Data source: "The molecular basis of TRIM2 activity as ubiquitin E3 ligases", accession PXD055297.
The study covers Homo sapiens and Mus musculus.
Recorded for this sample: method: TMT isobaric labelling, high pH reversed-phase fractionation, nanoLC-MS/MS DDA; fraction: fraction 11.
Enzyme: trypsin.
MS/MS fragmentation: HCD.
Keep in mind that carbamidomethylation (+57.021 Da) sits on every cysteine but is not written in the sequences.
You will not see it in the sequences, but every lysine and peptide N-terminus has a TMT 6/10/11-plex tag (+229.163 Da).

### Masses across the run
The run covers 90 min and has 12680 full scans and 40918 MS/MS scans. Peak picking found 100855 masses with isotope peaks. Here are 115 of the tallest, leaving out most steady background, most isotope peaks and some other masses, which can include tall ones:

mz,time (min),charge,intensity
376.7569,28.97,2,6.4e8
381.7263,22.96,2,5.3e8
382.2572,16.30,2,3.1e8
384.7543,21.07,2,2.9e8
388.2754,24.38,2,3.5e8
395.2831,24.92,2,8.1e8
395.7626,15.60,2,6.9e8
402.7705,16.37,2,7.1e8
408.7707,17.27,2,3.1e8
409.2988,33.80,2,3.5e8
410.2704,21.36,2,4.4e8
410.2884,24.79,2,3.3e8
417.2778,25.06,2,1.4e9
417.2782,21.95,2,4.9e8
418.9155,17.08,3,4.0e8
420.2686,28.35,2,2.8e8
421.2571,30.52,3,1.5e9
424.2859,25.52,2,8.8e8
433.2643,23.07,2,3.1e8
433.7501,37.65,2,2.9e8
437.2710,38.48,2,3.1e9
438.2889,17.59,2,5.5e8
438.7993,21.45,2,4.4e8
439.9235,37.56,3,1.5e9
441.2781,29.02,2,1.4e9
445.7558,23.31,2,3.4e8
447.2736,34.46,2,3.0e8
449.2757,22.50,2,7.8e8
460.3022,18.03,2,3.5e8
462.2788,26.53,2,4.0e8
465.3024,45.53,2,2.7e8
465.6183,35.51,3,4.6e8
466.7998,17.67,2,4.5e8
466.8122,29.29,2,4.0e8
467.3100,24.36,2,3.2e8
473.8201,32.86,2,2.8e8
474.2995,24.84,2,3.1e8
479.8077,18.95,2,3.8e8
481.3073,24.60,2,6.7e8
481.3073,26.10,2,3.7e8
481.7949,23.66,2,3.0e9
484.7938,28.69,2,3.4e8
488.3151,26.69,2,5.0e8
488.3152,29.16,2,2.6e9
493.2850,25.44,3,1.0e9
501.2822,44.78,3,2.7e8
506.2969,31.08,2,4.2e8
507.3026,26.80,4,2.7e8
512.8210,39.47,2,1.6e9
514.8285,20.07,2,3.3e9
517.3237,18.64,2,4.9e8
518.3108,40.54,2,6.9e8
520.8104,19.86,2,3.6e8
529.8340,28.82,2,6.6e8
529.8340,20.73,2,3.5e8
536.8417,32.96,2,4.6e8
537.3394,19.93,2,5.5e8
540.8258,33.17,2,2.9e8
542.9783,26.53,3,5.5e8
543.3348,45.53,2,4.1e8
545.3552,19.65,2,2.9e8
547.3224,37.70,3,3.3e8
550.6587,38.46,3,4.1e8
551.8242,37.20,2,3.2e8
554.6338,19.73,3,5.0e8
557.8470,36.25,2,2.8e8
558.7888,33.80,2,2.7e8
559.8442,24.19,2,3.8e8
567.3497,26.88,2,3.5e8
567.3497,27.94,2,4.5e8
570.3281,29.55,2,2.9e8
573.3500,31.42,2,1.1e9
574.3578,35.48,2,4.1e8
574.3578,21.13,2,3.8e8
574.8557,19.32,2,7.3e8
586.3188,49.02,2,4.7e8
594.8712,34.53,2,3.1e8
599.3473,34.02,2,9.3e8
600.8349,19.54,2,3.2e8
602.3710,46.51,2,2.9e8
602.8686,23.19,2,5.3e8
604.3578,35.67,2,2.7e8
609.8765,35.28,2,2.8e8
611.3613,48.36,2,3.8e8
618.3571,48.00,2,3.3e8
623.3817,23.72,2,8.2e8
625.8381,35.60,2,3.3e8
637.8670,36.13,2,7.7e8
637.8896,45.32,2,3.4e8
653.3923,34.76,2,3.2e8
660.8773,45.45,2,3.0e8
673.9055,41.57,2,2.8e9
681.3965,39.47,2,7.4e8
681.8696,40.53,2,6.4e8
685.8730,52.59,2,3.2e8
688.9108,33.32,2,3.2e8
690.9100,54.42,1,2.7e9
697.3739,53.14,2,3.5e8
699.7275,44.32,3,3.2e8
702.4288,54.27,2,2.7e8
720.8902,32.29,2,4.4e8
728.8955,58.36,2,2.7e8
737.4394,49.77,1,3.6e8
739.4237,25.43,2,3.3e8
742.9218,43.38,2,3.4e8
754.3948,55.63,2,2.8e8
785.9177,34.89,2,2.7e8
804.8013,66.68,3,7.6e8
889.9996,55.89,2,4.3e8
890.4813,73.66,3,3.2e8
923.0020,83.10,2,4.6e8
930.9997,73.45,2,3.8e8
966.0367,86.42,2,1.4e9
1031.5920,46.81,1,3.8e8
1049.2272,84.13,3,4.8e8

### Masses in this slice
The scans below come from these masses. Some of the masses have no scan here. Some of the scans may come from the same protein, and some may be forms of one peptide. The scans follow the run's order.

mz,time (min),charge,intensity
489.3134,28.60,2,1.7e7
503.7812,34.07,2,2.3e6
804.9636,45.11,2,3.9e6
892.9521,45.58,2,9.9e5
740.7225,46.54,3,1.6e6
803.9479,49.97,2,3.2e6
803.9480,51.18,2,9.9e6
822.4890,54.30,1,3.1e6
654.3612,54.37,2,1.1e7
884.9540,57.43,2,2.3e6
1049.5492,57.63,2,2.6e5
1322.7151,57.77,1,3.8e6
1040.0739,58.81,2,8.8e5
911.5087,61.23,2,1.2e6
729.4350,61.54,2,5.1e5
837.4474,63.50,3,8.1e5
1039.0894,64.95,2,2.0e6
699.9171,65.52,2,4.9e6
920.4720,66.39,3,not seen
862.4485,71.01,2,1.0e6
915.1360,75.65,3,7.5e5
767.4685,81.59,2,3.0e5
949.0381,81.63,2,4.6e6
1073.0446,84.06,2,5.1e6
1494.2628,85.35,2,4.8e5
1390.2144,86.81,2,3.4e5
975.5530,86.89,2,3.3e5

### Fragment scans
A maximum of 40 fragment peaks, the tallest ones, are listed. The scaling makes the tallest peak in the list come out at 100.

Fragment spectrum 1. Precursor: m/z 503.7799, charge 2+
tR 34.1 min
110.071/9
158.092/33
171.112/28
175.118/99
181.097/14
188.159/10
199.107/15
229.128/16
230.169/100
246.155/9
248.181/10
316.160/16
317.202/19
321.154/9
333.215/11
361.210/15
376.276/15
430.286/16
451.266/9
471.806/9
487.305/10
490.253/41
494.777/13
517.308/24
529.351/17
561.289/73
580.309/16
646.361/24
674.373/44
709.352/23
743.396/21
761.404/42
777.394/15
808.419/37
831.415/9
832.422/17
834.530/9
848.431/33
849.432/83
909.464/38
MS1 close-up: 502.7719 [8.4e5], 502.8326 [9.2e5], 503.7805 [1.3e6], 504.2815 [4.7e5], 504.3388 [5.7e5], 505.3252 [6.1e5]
Assignments: 175.118 -> y1 +R; 246.155 -> y2 +A; 517.308 -> y5 +ALS; 361.210 -> b1 +M; 490.253 -> b2 +E; 561.289 -> b3 +A; 674.373 -> b4 +L; 761.404 -> b5 +S; 158.092 -> y1-NH3; 229.128 -> y2-NH3; 316.160 -> y3-NH3; 743.396 -> b5-H2O; 333.215 -> a1; 494.777 -> prec-H2O++; 230.169 -> intact tag
Best candidate: MEALSAR
Confidence in the match: confident

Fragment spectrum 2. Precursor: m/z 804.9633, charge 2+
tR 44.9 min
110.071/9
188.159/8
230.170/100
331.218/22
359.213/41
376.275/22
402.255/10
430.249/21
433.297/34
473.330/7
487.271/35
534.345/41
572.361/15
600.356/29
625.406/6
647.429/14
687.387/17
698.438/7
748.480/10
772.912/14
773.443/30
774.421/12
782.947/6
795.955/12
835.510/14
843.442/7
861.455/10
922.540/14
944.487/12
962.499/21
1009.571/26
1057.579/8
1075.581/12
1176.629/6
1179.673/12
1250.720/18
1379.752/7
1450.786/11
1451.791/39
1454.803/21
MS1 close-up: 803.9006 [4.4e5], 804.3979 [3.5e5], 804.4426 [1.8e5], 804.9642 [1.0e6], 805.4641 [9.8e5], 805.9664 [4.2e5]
Assignments: 376.275 -> y1 +K; 433.297 -> y2 +G; 534.345 -> y3 +T; 647.429 -> y4 +I; 748.480 -> y5 +T; 835.510 -> y6 +S; 922.540 -> y7 +S; 1009.571 -> y8 +S; 1179.673 -> y10 +GL; 1250.720 -> y11 +A; 359.213 -> b1 +E; 430.249 -> b2 +A; 487.271 -> b3 +G; 600.356 -> b4 +L; 687.387 -> b5 +S; 774.421 -> b6 +S; 861.455 -> b7 +S; 962.499 -> b8 +T; 1075.581 -> b9 +I; 1176.629 -> b10 +T; 843.442 -> b7-H2O; 944.487 -> b8-H2O; 1057.579 -> b9-H2O; 331.218 -> a1; 402.255 -> a2; 572.361 -> a4; 795.955 -> prec-H2O++; 230.170 -> intact tag
Best candidate: EAGLSSSTITGK
Confidence in the match: confident

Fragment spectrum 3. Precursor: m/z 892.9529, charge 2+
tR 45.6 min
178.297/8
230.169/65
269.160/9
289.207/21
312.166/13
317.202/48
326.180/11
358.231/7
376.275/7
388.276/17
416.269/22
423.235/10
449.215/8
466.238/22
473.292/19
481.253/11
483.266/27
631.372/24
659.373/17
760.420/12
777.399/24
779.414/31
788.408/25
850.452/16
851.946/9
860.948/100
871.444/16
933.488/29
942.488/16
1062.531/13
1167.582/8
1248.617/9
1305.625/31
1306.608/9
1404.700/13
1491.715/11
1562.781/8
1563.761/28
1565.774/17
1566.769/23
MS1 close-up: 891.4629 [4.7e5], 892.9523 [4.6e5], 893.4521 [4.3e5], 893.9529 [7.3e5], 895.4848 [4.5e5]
Assignments: 483.266 -> y5; 779.414 -> y9; 850.452 -> y10 +A; 317.202 -> b1 +S; 416.269 -> b2 +V; 473.292 -> b3 +G; 659.373 -> b4 +W; 788.408 -> b5 +E; 312.166 -> y3-NH3; 466.238 -> y5-NH3; 933.488 -> y11-CH4SO; 1062.531 -> y12-CH4SO; 1248.617 -> y13-CH4SO; 1305.625 -> y14-CH4SO; 1404.700 -> y15-CH4SO; 871.444 -> b6-CH4SO; 942.488 -> b7-CH4SO; 289.207 -> a1; 388.276 -> a2; 631.372 -> a4; 760.420 -> a5; 860.948 -> prec-CH4SO++; 230.169 -> intact tag
Best candidate: SVGWEM(+15.99)APAGAPGPGR
Confidence in the match: confident

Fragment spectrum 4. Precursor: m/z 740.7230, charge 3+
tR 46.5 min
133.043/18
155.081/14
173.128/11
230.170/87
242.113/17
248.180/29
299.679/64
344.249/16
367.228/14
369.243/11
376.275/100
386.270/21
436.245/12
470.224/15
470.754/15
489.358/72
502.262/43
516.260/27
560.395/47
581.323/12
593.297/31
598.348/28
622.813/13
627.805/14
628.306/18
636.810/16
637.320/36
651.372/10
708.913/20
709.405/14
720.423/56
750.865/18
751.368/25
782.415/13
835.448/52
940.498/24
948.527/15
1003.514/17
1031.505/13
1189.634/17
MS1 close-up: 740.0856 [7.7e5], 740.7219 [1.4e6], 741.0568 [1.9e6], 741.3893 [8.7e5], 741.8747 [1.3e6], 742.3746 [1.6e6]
Assignments: 376.275 -> y1 +K; 489.358 -> y2 +L; 560.395 -> y3 +A; 720.423 -> y4 +C; 835.448 -> y5 +D; 948.527 -> y6 +L; 1189.634 -> y9 +PGS; 386.270 -> b1 +R; 598.348 -> b3 +PD; 299.679 -> b3++; 436.245 -> b6++ +ATT; 1031.505 -> b7 +C; 516.260 -> b7++; 593.297 -> b9++ +PG; 636.810 -> b10++ +S; 750.865 -> b12++ +LD; 581.323 -> b3-NH3; 651.372 -> b4-H2O; 627.805 -> b10-H2O++; 628.306 -> b10-NH3++; 1003.514 -> a7; 155.081 -> internal PG; 242.113 -> internal PGS; 470.224 -> internal PGSLD; 133.043 -> imm C(cam); 230.170 -> intact tag; 751.368 -> b12++ isotope
Best candidate: RPDATTCPGSLDCALK
Confidence in the match: confident

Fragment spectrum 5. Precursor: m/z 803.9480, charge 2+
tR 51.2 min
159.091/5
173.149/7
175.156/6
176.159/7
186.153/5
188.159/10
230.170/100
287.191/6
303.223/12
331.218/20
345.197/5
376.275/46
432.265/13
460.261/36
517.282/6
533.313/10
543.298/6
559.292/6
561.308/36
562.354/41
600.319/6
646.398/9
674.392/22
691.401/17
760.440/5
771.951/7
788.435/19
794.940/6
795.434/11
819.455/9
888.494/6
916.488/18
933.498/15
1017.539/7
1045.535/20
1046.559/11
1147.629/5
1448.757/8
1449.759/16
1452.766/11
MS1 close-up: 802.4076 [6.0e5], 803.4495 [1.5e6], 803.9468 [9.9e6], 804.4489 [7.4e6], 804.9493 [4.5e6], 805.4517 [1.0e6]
Assignments: 376.275 -> y1 +K; 562.354 -> y2 +W; 691.401 -> y3 +E; 819.455 -> y4 +Q; 933.498 -> y5 +N; 1147.629 -> y7 +TL; 331.218 -> b1 +T; 460.261 -> b2 +E; 561.308 -> b3 +T; 674.392 -> b4 +L; 788.435 -> b5 +N; 916.488 -> b6 +Q; 1045.535 -> b7 +E; 543.298 -> b3-H2O; 303.223 -> a1; 432.265 -> a2; 533.313 -> a3; 646.398 -> a4; 760.440 -> a5; 888.494 -> a6; 1017.539 -> a7; 794.940 -> prec-H2O++; 795.434 -> prec-NH3++; 159.091 -> imm W; 230.170 -> intact tag
Best candidate: TETLNQEWK
Confidence in the match: confident

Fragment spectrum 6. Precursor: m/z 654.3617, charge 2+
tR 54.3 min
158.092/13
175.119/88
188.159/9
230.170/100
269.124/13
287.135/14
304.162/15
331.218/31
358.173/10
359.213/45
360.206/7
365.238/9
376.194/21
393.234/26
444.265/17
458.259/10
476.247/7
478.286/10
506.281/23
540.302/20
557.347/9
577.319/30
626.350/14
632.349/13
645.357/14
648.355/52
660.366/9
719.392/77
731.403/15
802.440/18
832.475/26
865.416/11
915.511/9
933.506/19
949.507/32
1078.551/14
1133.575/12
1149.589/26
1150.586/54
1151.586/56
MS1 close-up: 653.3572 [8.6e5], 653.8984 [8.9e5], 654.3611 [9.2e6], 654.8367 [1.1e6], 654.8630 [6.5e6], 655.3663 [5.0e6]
Assignments: 175.119 -> y1 +R; 304.162 -> y2 +E; 476.247 -> y4 +TA; 660.366 -> y6 +AL; 731.403 -> y7 +A; 802.440 -> y8 +A; 949.507 -> y9 +F; 359.213 -> b1 +E; 506.281 -> b2 +F; 577.319 -> b3 +A; 648.355 -> b4 +A; 719.392 -> b5 +A; 832.475 -> b6 +L; 158.092 -> y1-NH3; 287.135 -> y2-NH3; 358.173 -> y3-NH3; 915.511 -> b7-H2O; 331.218 -> a1; 478.286 -> a2; 645.357 -> prec-H2O++; 230.170 -> intact tag
Best candidate: EFAAALTAER
Confidence in the match: confident

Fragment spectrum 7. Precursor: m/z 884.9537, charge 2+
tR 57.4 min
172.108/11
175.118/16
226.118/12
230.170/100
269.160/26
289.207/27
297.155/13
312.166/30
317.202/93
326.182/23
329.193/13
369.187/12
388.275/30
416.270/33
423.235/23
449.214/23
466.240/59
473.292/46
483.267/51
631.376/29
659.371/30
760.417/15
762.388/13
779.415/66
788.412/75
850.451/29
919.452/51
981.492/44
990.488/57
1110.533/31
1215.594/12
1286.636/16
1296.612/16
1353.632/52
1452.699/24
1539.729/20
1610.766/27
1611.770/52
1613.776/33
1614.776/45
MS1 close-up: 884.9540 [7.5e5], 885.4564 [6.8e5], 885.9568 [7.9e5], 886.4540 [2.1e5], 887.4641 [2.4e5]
Compared with scan 3, this peptide measures about 16.00 Da lighter. The peaks in common include that scan's b1, b2, b3, b4, b5, y5, y9 and y10.
Assignments: 175.118 -> y1 +R; 329.193 -> y3 +PG; 483.267 -> y5 +PG; 779.415 -> y9; 850.451 -> y10 +A; 981.492 -> y11 +M; 1110.533 -> y12 +E; 1296.612 -> y13 +W; 1353.632 -> y14 +G; 1452.699 -> y15 +V; 317.202 -> b1 +S; 416.270 -> b2 +V; 473.292 -> b3 +G; 659.371 -> b4 +W; 788.412 -> b5 +E; 919.452 -> b6 +M; 990.488 -> b7 +A; 1215.594 -> b10 +PAG; 1286.636 -> b11 +A; 312.166 -> y3-NH3; 369.187 -> y4-NH3; 466.240 -> y5-NH3; 762.388 -> y9-NH3; 289.207 -> a1; 388.275 -> a2; 631.376 -> a4; 760.417 -> a5; 226.118 -> internal PAG; 297.155 -> internal APAG; 230.170 -> intact tag
Best candidate: SVGWEMAPAGAPGPGR
Confidence in the match: confident

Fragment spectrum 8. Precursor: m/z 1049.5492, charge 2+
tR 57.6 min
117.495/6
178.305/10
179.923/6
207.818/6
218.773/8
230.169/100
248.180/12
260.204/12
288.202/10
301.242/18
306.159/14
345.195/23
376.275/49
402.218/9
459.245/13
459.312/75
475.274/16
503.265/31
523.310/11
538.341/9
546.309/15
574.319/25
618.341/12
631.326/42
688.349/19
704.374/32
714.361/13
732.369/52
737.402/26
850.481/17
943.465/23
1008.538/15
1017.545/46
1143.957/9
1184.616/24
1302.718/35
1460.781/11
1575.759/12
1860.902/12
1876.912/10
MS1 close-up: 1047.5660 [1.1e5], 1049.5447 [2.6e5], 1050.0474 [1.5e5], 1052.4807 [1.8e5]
Assignments: 376.275 -> y1 +K; 523.310 -> y2 +M(+15.99); 345.195 -> b1 +D; 402.218 -> b2 +G; 503.265 -> b3 +T; 631.326 -> b5 +AG; 732.369 -> b6 +T; 943.465 -> b8 +PN; 1184.616 -> b10 +LQ; 1575.759 -> b13 +LYD; 459.312 -> y2-CH4SO; 737.402 -> y4-CH4SO; 850.481 -> y5-CH4SO; 1302.718 -> y9-CH4SO; 714.361 -> b6-H2O; 475.274 -> a3; 704.374 -> a6; 1017.545 -> prec-CH4SO++; 230.169 -> intact tag
Best candidate: DGTAGTPNLQLYDM(+15.99)K
Confidence in the match: confident

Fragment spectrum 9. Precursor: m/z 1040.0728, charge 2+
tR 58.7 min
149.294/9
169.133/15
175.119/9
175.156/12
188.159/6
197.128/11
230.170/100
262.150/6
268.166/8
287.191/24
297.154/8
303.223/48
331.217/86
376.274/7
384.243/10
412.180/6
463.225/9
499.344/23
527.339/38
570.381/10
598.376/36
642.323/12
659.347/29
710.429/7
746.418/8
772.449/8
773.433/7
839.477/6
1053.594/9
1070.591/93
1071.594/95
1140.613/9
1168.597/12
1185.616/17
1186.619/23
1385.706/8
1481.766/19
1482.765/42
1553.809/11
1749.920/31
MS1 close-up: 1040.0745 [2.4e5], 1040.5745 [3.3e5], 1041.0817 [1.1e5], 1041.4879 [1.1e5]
Assignments: 175.119 -> y1 +R; 262.150 -> y2 +S; 463.225 -> y4 +SN; 659.347 -> y6 +PV; 1070.591 -> y10; 1185.616 -> y11 +N(+0.98); 1481.766 -> y14 +PAQ; 331.217 -> b1 +T; 527.339 -> b3 +PV; 598.376 -> b4 +A; 642.323 -> y6-NH3; 1168.597 -> y11-NH3; 303.223 -> a1; 499.344 -> a3; 570.381 -> a4; 169.133 -> internal PV-CO; 197.128 -> internal PV; 268.166 -> internal PVA; 297.154 -> internal PAQ; 412.180 -> internal PAQN(+0.98); 230.170 -> intact tag; 1071.594 -> y10 isotope; 1186.619 -> y11 isotope
Best candidate: TPVAPAQN(+0.98)GIQLPVSNSR
Confidence in the match: confident

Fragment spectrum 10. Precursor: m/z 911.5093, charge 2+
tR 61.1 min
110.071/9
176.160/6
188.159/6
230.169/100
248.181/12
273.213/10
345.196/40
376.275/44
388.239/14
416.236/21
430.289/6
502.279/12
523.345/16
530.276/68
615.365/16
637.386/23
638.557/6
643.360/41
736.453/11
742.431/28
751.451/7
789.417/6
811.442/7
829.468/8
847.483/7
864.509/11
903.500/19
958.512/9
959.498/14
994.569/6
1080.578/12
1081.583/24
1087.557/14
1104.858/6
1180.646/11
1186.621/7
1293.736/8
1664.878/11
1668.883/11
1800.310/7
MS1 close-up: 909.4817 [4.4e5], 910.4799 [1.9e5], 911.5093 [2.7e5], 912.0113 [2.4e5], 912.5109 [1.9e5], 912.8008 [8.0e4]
Assignments: 376.275 -> y1 +K; 523.345 -> y2 +F; 637.386 -> y3 +N; 736.453 -> y4 +V; 864.509 -> y5 +Q; 1080.578 -> y7 +SE; 345.196 -> b1 +D; 416.236 -> b2 +A; 530.276 -> b3 +N; 643.360 -> b4 +I; 742.431 -> b5 +V; 829.468 -> b6 +S; 958.512 -> b7 +E; 847.483 -> y5-NH3; 811.442 -> b6-H2O; 388.239 -> a2; 502.279 -> a3; 615.365 -> a4; 230.169 -> intact tag
Best candidate: DANIVSEQVNFK
Confidence in the match: confident

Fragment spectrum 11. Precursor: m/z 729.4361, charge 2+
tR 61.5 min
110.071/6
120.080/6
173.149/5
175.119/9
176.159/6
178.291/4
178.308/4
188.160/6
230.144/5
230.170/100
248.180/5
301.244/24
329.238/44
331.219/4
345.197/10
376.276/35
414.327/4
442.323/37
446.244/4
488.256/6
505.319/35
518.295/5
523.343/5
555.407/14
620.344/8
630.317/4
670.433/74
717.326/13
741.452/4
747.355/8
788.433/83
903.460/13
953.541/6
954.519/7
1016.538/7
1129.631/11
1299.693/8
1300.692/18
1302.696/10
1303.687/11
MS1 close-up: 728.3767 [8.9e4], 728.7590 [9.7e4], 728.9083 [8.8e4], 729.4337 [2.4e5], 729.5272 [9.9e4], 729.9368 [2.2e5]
Assignments: 376.276 -> y1 +K; 505.319 -> y2 +E; 620.344 -> y3 +D; 788.433 -> y5 +PA; 903.460 -> y6 +D; 1016.538 -> y7 +L; 1129.631 -> y8 +L; 329.238 -> b1 +V; 442.323 -> b2 +L; 555.407 -> b3 +L; 670.433 -> b4 +D; 301.244 -> a1; 414.327 -> a2; 230.170 -> intact tag
Best candidate: VLLDPADEK
Confidence in the match: confident

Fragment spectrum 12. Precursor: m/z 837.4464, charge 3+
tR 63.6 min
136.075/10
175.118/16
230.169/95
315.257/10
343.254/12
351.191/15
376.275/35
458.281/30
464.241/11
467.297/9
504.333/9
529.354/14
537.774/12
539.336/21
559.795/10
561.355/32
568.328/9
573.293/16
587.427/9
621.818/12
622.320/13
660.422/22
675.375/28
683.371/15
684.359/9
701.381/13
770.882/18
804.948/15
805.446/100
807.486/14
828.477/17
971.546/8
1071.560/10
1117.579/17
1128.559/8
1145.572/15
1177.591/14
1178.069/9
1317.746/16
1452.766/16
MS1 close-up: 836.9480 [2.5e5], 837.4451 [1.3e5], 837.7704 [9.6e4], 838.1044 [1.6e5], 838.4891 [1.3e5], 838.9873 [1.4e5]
Assignments: 376.275 -> y1 +K; 504.333 -> y2 +Q; 561.355 -> y3 +G; 660.422 -> y4 +V; 807.486 -> y5 +F; 683.371 -> y10++; 701.381 -> b4; 351.191 -> b4++; 464.241 -> b6++ +PE; 537.774 -> b7++ +F; 1145.572 -> b8 +A; 573.293 -> b8++; 621.818 -> b9++ +P; 770.882 -> b12++ +PSN; 1128.559 -> b8-NH3; 1117.579 -> a8; 136.075 -> imm Y; 230.169 -> intact tag; 622.320 -> b9++ isotope
Best candidate: AERDPEFAPPSNYFVGQK
Confidence in the match: fairly confident

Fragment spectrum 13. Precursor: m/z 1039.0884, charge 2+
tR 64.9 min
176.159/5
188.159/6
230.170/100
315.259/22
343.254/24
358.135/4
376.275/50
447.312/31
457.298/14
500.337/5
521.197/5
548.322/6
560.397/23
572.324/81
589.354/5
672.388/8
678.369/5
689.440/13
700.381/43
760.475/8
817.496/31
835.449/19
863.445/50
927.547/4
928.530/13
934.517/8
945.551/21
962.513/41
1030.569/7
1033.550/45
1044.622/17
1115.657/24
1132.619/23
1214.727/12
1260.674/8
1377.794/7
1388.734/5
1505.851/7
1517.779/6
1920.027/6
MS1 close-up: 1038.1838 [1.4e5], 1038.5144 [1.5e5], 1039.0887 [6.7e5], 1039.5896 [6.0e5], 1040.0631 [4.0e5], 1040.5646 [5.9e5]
Assignments: 376.275 -> y1 +K; 447.312 -> y2 +A; 560.397 -> y3 +L; 689.440 -> y4 +E; 760.475 -> y5 +A; 817.496 -> y6 +G; 945.551 -> y7 +Q; 1044.622 -> y8 +V; 1115.657 -> y9 +A; 1214.727 -> y10 +V; 1377.794 -> y11 +Y; 1505.851 -> y12 +Q; 343.254 -> b1 +I; 457.298 -> b2 +N; 572.324 -> b3 +D; 700.381 -> b4 +Q; 863.445 -> b5 +Y; 962.513 -> b6 +V; 1033.550 -> b7 +A; 1132.619 -> b8 +V; 1260.674 -> b9 +Q; 1388.734 -> b11 +GA; 1517.779 -> b12 +E; 927.547 -> y7-H2O; 928.530 -> y7-NH3; 315.259 -> a1; 672.388 -> a4; 835.449 -> a5; 934.517 -> a6; 1030.569 -> prec-NH3++; 358.135 -> internal NDQ; 521.197 -> internal NDQY; 230.170 -> intact tag
Best candidate: INDQYVAVQGAELAK
Confidence in the match: confident

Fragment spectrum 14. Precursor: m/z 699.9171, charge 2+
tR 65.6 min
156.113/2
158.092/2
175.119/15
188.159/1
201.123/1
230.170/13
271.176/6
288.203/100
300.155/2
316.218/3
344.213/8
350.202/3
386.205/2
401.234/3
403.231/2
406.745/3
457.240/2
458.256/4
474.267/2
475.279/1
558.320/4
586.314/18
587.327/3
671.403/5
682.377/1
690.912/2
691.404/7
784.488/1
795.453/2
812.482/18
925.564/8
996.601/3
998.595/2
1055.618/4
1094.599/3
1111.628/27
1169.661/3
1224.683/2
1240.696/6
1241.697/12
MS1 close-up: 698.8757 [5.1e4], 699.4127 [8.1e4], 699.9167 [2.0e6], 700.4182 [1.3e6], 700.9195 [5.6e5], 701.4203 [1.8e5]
Assignments: 175.119 -> y1 +R; 288.203 -> y2 +L; 403.231 -> y3 +D; 474.267 -> y4 +A; 998.595 -> y9; 1055.618 -> y10 +G; 344.213 -> b1 +N; 401.234 -> b2 +G; 458.256 -> b3 +G; 586.314 -> b4 +Q; 812.482 -> b6 +IL; 925.564 -> b7 +I; 996.601 -> b8 +A; 1111.628 -> b9 +D; 158.092 -> y1-NH3; 271.176 -> y2-NH3; 386.205 -> y3-NH3; 457.240 -> y4-NH3; 682.377 -> b5-NH3; 795.453 -> b6-NH3; 1094.599 -> b9-NH3; 316.218 -> a1; 558.320 -> a4; 784.488 -> a6; 690.912 -> prec-H2O++; 691.404 -> prec-NH3++; 300.155 -> internal IAD; 230.170 -> intact tag
Best candidate: NGGQILIADLR
Confidence in the match: confident

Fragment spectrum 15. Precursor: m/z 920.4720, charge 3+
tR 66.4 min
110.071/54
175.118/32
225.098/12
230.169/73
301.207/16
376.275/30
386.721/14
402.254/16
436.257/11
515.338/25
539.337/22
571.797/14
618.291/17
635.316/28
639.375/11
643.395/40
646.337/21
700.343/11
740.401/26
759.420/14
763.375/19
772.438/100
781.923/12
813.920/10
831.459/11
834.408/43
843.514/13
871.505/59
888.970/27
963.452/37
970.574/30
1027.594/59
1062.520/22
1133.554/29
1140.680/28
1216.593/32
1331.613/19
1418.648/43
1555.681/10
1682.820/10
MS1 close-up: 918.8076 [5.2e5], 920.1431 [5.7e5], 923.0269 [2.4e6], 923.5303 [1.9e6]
Assignments: 175.118 -> y1 +R; 635.316 -> y5; 763.375 -> y7 +GA; 834.408 -> y8 +A; 963.452 -> y9 +E; 1062.520 -> y10 +V; 1133.554 -> y11 +A; 301.207 -> b1 +A; 402.254 -> b2 +T; 515.338 -> b3 +L; 643.395 -> b4 +Q; 772.438 -> b5 +E; 871.505 -> b6 +V; 970.574 -> b7 +V; 1027.594 -> b8 +G; 1140.680 -> b9 +L; 639.375 -> b10++ +H; 740.401 -> b12++ +SD; 813.920 -> b13++ +M(+15.99); 618.291 -> y5-NH3; 1216.593 -> y12-CH4SO; 1331.613 -> y13-CH4SO; 1418.648 -> y14-CH4SO; 843.514 -> a6; 225.098 -> internal HS; 110.071 -> imm H; 230.169 -> intact tag
Best candidate: ATLQEVVGLHSDM(+15.99)AVEAGAPYAER
Confidence in the match: fairly confident

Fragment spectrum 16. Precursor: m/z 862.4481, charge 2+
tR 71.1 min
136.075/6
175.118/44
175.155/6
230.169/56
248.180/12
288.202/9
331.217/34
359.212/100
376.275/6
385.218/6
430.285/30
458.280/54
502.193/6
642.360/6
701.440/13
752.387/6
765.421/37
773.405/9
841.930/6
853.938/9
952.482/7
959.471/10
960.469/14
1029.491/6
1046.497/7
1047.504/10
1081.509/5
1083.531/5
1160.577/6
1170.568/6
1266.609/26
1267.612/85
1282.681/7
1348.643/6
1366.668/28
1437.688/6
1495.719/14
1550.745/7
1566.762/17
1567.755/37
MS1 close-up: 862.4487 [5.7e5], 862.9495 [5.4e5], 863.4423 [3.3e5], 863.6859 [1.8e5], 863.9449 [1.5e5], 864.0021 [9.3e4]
Assignments: 175.118 -> y1 +R; 288.202 -> y2 +I; 765.421 -> y6; 1266.609 -> y11; 359.212 -> b1 +E; 458.280 -> b2 +V; 642.360 -> b4 +PS; 773.405 -> b5 +M; 959.471 -> b7 +AD; 1046.497 -> b8 +S; 385.218 -> y3-NH3; 1348.643 -> y12-NH3; 331.217 -> a1; 430.285 -> a2; 853.938 -> prec-NH3++; 502.193 -> internal PSMAD; 136.075 -> imm Y; 230.169 -> intact tag
Best candidate: EVPSMADSLYNIR
Confidence in the match: confident

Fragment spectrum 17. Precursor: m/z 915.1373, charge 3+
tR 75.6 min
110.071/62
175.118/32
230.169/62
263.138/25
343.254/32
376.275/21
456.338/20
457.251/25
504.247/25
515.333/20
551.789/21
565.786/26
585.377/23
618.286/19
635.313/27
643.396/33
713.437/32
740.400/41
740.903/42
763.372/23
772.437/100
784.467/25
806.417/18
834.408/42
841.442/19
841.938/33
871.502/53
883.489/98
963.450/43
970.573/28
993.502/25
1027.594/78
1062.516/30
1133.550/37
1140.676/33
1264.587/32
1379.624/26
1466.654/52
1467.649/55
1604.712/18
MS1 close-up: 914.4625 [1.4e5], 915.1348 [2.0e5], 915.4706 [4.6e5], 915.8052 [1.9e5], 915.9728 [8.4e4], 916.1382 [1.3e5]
Relative to scan 15, the neutral mass is about 16.00 Da lighter. Shared peaks include that scan's b12++, y1, y5, y7, y8, y9, y10 and y11.
Assignments: 175.118 -> y1 +R; 635.313 -> y5; 763.372 -> y7 +GA; 834.408 -> y8 +A; 963.450 -> y9 +E; 1062.516 -> y10 +V; 1133.550 -> y11 +A; 1264.587 -> y12 +M; 1379.624 -> y13 +D; 1466.654 -> y14 +S; 515.333 -> b3 +ATL; 643.396 -> b4 +Q; 772.437 -> b5 +E; 871.502 -> b6 +V; 970.573 -> b7 +V; 1027.594 -> b8 +G; 1140.676 -> b9 +L; 740.400 -> b12++ +HSD; 841.442 -> b14++ +MA; 618.286 -> y5-NH3; 110.071 -> imm H; 230.169 -> intact tag; 740.903 -> b12++ isotope; 841.938 -> b14++ isotope; 1467.649 -> y14 isotope
Best candidate: ATLQEVVGLHSDMAVEAGAPYAER
Confidence in the match: confident

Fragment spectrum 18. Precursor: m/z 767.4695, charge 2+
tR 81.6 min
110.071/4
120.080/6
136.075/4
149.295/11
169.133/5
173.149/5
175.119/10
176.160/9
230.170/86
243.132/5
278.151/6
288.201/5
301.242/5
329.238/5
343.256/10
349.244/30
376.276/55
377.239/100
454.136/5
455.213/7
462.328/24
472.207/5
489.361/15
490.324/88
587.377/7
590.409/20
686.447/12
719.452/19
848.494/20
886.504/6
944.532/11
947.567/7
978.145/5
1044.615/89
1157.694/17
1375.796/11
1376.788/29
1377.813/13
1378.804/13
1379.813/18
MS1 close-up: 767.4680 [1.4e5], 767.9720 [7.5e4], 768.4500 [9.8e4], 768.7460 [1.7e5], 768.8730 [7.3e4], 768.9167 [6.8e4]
Assignments: 376.276 -> y1 +K; 489.361 -> y2 +L; 590.409 -> y3 +T; 719.452 -> y4 +E; 848.494 -> y5 +E; 947.567 -> y6 +V; 1044.615 -> y7 +P; 1157.694 -> y8 +L; 377.239 -> b1 +F; 490.324 -> b2 +L; 587.377 -> b3 +P; 686.447 -> b4 +V; 944.532 -> b6 +EE; 349.244 -> a1; 462.328 -> a2; 455.213 -> internal PVEE; 120.080 -> imm F; 230.170 -> intact tag
Best candidate: FLPVEETLK
Confidence in the match: confident

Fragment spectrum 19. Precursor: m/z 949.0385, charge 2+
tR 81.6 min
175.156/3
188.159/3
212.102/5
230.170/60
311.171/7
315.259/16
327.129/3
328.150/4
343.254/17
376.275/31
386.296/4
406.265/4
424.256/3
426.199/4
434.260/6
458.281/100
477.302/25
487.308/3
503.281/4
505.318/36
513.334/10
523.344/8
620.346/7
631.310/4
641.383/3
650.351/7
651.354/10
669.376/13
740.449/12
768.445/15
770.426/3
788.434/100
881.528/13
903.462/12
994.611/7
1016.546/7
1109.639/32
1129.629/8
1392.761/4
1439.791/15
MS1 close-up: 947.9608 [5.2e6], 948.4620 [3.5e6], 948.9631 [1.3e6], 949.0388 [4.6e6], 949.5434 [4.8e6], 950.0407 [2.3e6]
Compared with scan 11, the neutral mass is about 439.20 Da heavier. Recurring here: that scan's y1, y2, y3, y5, y6, y7 and y8. Moved by the same mass: that scan's b1 to 768.445 (b5 here), b2 to 881.528 (b6 here), b3 to 994.611 (b7 here), b4 to 1109.639 (b8 here).
Assignments: 376.275 -> y1 +K; 505.318 -> y2 +E; 620.346 -> y3 +D; 788.434 -> y5 +PA; 903.462 -> y6 +D; 1016.546 -> y7 +L; 1129.629 -> y8 +L; 1439.791 -> y11 +PNV; 343.254 -> b1 +I; 458.281 -> b2 +D; 669.376 -> b4 +PN; 768.445 -> b5 +V; 881.528 -> b6 +L; 994.611 -> b7 +L; 1109.639 -> b8 +D; 1392.761 -> b11 +PAD; 487.308 -> y2-H2O; 770.426 -> y5-H2O; 315.259 -> a1; 641.383 -> a4; 740.449 -> a5; 212.102 -> internal PN; 311.171 -> internal PNV; 327.129 -> internal DPN; 424.256 -> internal PNVL; 426.199 -> internal DPNV; 230.170 -> intact tag
Best candidate: IDPNVLLDPADEK
Confidence in the match: confident

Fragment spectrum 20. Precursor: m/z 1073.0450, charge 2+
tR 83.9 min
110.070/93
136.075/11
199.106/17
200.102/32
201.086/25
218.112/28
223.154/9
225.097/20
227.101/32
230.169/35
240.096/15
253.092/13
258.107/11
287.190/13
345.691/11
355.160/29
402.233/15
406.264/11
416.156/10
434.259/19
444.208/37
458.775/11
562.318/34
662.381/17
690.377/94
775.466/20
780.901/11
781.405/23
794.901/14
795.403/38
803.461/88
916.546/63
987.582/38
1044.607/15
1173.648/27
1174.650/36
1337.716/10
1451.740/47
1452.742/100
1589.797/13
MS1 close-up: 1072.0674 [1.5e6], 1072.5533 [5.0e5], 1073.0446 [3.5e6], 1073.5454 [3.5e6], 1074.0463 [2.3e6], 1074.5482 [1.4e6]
Assignments: 218.112 -> y2 +QA; 444.208 -> y4 +PE; 287.190 -> b1 +G; 434.259 -> b2 +F; 562.318 -> b3 +Q; 690.377 -> b4 +Q; 803.461 -> b5 +I; 916.546 -> b6 +L; 987.582 -> b7 +A; 1044.607 -> b8 +G; 1173.648 -> b9 +E; 1451.740 -> b11 +YD; 794.901 -> b12++ +H; 200.102 -> y2-H2O; 201.086 -> y2-NH3; 406.264 -> a2; 662.381 -> a4; 775.466 -> a5; 199.106 -> internal PE-CO; 225.097 -> internal DH-CO; 227.101 -> internal PE; 240.096 -> internal EQ-H2O; 253.092 -> internal DH; 258.107 -> internal EQ; 355.160 -> internal PEQ; 416.156 -> internal YDH; 110.070 -> imm H; 136.075 -> imm Y; 230.169 -> intact tag; 1174.650 -> b9 isotope
Best candidate: GFQQILAGEYDHLPEQA
Confidence in the match: confident

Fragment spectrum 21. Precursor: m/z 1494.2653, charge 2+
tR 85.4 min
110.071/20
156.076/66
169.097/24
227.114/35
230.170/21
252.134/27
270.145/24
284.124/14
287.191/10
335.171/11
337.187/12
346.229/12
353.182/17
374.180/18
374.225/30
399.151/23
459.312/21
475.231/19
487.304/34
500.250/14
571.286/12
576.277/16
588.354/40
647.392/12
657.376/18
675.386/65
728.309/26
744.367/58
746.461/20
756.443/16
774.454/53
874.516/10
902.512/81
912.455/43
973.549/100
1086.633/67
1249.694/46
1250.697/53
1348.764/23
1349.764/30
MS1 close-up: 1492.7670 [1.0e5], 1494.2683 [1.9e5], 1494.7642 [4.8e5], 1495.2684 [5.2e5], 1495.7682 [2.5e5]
Assignments: 156.076 -> y1 +H; 227.114 -> y2 +A; 374.180 -> y3 +F; 475.231 -> y4 +T; 576.277 -> y5 +T; 744.367 -> y7 +PA; 912.455 -> y9 +PA; 287.191 -> b1 +G; 374.225 -> b2 +S; 487.304 -> b3 +I; 588.354 -> b4 +T; 675.386 -> b5 +S; 774.454 -> b6 +V; 902.512 -> b7 +Q; 973.549 -> b8 +A; 1086.633 -> b9 +I; 1249.694 -> b10 +Y; 1348.764 -> b11 +V; 657.376 -> b5-H2O; 756.443 -> b6-H2O; 346.229 -> a2; 459.312 -> a3; 647.392 -> a5; 746.461 -> a6; 874.516 -> a7; 169.097 -> internal PA; 252.134 -> internal PAT-H2O; 270.145 -> internal PAT; 284.124 -> internal PAD; 337.187 -> internal PAPA; 399.151 -> internal PADD; 110.071 -> imm H; 230.170 -> intact tag; 1250.697 -> b10 isotope; 1349.764 -> b11 isotope
Best candidate: GSITSVQAIYVPADDLTDPAPATTFAH
Confidence in the match: confident

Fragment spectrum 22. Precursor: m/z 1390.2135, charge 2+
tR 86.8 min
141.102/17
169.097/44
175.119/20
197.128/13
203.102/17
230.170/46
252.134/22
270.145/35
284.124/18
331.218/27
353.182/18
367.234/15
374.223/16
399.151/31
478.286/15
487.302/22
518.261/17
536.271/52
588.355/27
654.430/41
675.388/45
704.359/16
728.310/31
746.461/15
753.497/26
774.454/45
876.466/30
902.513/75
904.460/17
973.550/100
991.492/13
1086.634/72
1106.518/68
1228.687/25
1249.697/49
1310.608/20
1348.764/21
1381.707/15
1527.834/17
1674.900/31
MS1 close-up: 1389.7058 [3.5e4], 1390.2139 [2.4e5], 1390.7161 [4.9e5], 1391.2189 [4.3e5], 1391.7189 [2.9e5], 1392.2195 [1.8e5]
Relative to scan 21, this peptide measures about 208.10 Da lighter. Shared peaks include that scan's b4, b5, b6, b7, b8, b9, b10 and b11. Moved by the same mass: scan 21's y7 to 536.271 (y5 here), y9 to 704.359 (y7 here).
Assignments: 536.271 -> y5; 704.359 -> y7 +PA; 374.223 -> b2 +GS; 487.302 -> b3 +I; 588.355 -> b4 +T; 675.388 -> b5 +S; 774.454 -> b6 +V; 902.513 -> b7 +Q; 973.550 -> b8 +A; 1086.634 -> b9 +I; 1249.697 -> b10 +Y; 1348.764 -> b11 +V; 518.261 -> y5-H2O; 746.461 -> a6; 1381.707 -> prec-NH3++; 141.102 -> internal PA-CO; 169.097 -> internal PA; 197.128 -> internal VP; 203.102 -> internal TT; 252.134 -> internal PAT-H2O; 270.145 -> internal PAT; 284.124 -> internal PAD; 399.151 -> internal PADD; 230.170 -> intact tag
Best candidate: GSITSVQAIYVPADDLTDPAPATTF
Confidence in the match: confident

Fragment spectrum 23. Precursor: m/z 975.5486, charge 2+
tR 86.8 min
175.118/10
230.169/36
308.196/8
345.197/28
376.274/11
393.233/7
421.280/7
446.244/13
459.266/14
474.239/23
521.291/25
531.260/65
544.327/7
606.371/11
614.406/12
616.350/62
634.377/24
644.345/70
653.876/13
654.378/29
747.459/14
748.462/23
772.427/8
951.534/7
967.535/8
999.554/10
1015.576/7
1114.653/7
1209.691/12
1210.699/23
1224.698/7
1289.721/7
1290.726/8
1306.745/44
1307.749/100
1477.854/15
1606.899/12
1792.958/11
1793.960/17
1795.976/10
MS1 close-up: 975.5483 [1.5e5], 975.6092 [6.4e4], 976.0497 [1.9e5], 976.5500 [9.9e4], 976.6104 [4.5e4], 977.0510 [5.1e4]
Assignments: 175.118 -> y1 +R; 459.266 -> y4 +VQG; 772.427 -> y7 +ALE; 999.554 -> y9 +LN; 1209.691 -> y11 +PI; 1306.745 -> y12 +P; 653.876 -> y12++; 345.197 -> b1 +D; 474.239 -> b2 +E; 531.260 -> b3 +G; 644.345 -> b4 +L; 951.534 -> b7 +PPI; 1289.721 -> y12-NH3; 446.244 -> a2; 616.350 -> a4; 308.196 -> internal LPP; 421.280 -> internal LPPI; 230.169 -> intact tag; 1290.726 -> y12-NH3 isotope
Best candidate: DEGLPPILNALEVQGR
Confidence in the match: confident

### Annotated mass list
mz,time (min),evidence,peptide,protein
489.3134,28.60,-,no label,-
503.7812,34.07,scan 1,MEALSAR,Camsap1
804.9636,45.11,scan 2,EAGLSSSTITGK,Camsap1
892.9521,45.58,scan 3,SVGWEM(+15.99)APAGAPGPGR,Igsf8
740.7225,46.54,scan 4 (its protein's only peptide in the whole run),RPDATTCPGSLDCALK,Npdc1 (rests on one peptide)
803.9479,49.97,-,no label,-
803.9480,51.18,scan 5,TETLNQEWK,Ezh2
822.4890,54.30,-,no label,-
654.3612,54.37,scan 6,EFAAALTAER,Ezh2
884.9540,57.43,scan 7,SVGWEMAPAGAPGPGR,Igsf8
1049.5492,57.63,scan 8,DGTAGTPNLQLYDM(+15.99)K,Eif2a
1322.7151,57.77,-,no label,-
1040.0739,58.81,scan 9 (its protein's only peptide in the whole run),TPVAPAQN(+0.98)GIQLPVSNSR,Ttl (rests on one peptide)
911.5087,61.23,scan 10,DANIVSEQVNFK,Camsap1
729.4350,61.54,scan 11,VLLDPADEK,Paf1
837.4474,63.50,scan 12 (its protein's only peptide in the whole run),AERDPEFAPPSNYFVGQK,Ccdc174 (rests on one peptide)
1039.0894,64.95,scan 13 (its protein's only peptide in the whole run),INDQYVAVQGAELAK,Tmem168 (rests on one peptide)
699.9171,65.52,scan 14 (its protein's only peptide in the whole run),NGGQILIADLR,Sec13 (rests on one peptide)
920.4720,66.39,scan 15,ATLQEVVGLHSDM(+15.99)AVEAGAPYAER,Igsf8
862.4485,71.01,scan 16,EVPSMADSLYNIR,Camsap1
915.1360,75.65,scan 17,ATLQEVVGLHSDMAVEAGAPYAER,Igsf8
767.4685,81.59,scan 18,FLPVEETLK,Paf1
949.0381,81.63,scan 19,IDPNVLLDPADEK,Paf1
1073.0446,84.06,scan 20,GFQQILAGEYDHLPEQA,Atp5f1b
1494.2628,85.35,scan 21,GSITSVQAIYVPADDLTDPAPATTFAH,Atp5f1b
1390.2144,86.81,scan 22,GSITSVQAIYVPADDLTDPAPATTF,Atp5f1b
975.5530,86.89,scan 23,DEGLPPILNALEVQGR,Atp5f1b

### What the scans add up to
- Scans 1, 2, 10 and 16: 4 peptides of Calmodulin-regulated spectrin-associated protein 1 (Camsap1, A2AHC3). These scans cover residues 274-286, 895-901, 1168-1179 and 1188-1199 of its 1581 residues.
- Scans 3, 7, 15 and 17: 2 peptides of Immunoglobulin superfamily member 8 (Igsf8, A0A0R4J117). These scans cover residues 212-235 and 340-355 of its 611 residues.
- Scans 5 and 6: 2 peptides of Histone-lysine N-methyltransferase EZH2 (Ezh2, Q61188). These scans cover residues 53-61 and 333-342 of its 746 residues.
- Scans 11, 18 and 19: 3 peptides of RNA polymerase II-associated factor 1 homolog (Paf1, Q8K2T8). These scans cover residues 94-106 and 261-269 of its 535 residues.
- Scans 20, 21, 22 and 23: 4 peptides of ATP synthase F(1) complex catalytic subunit beta, mitochondrial (Atp5f1b, P56480). These scans cover residues 76-91, 352-378 and 490-506 of its 529 residues.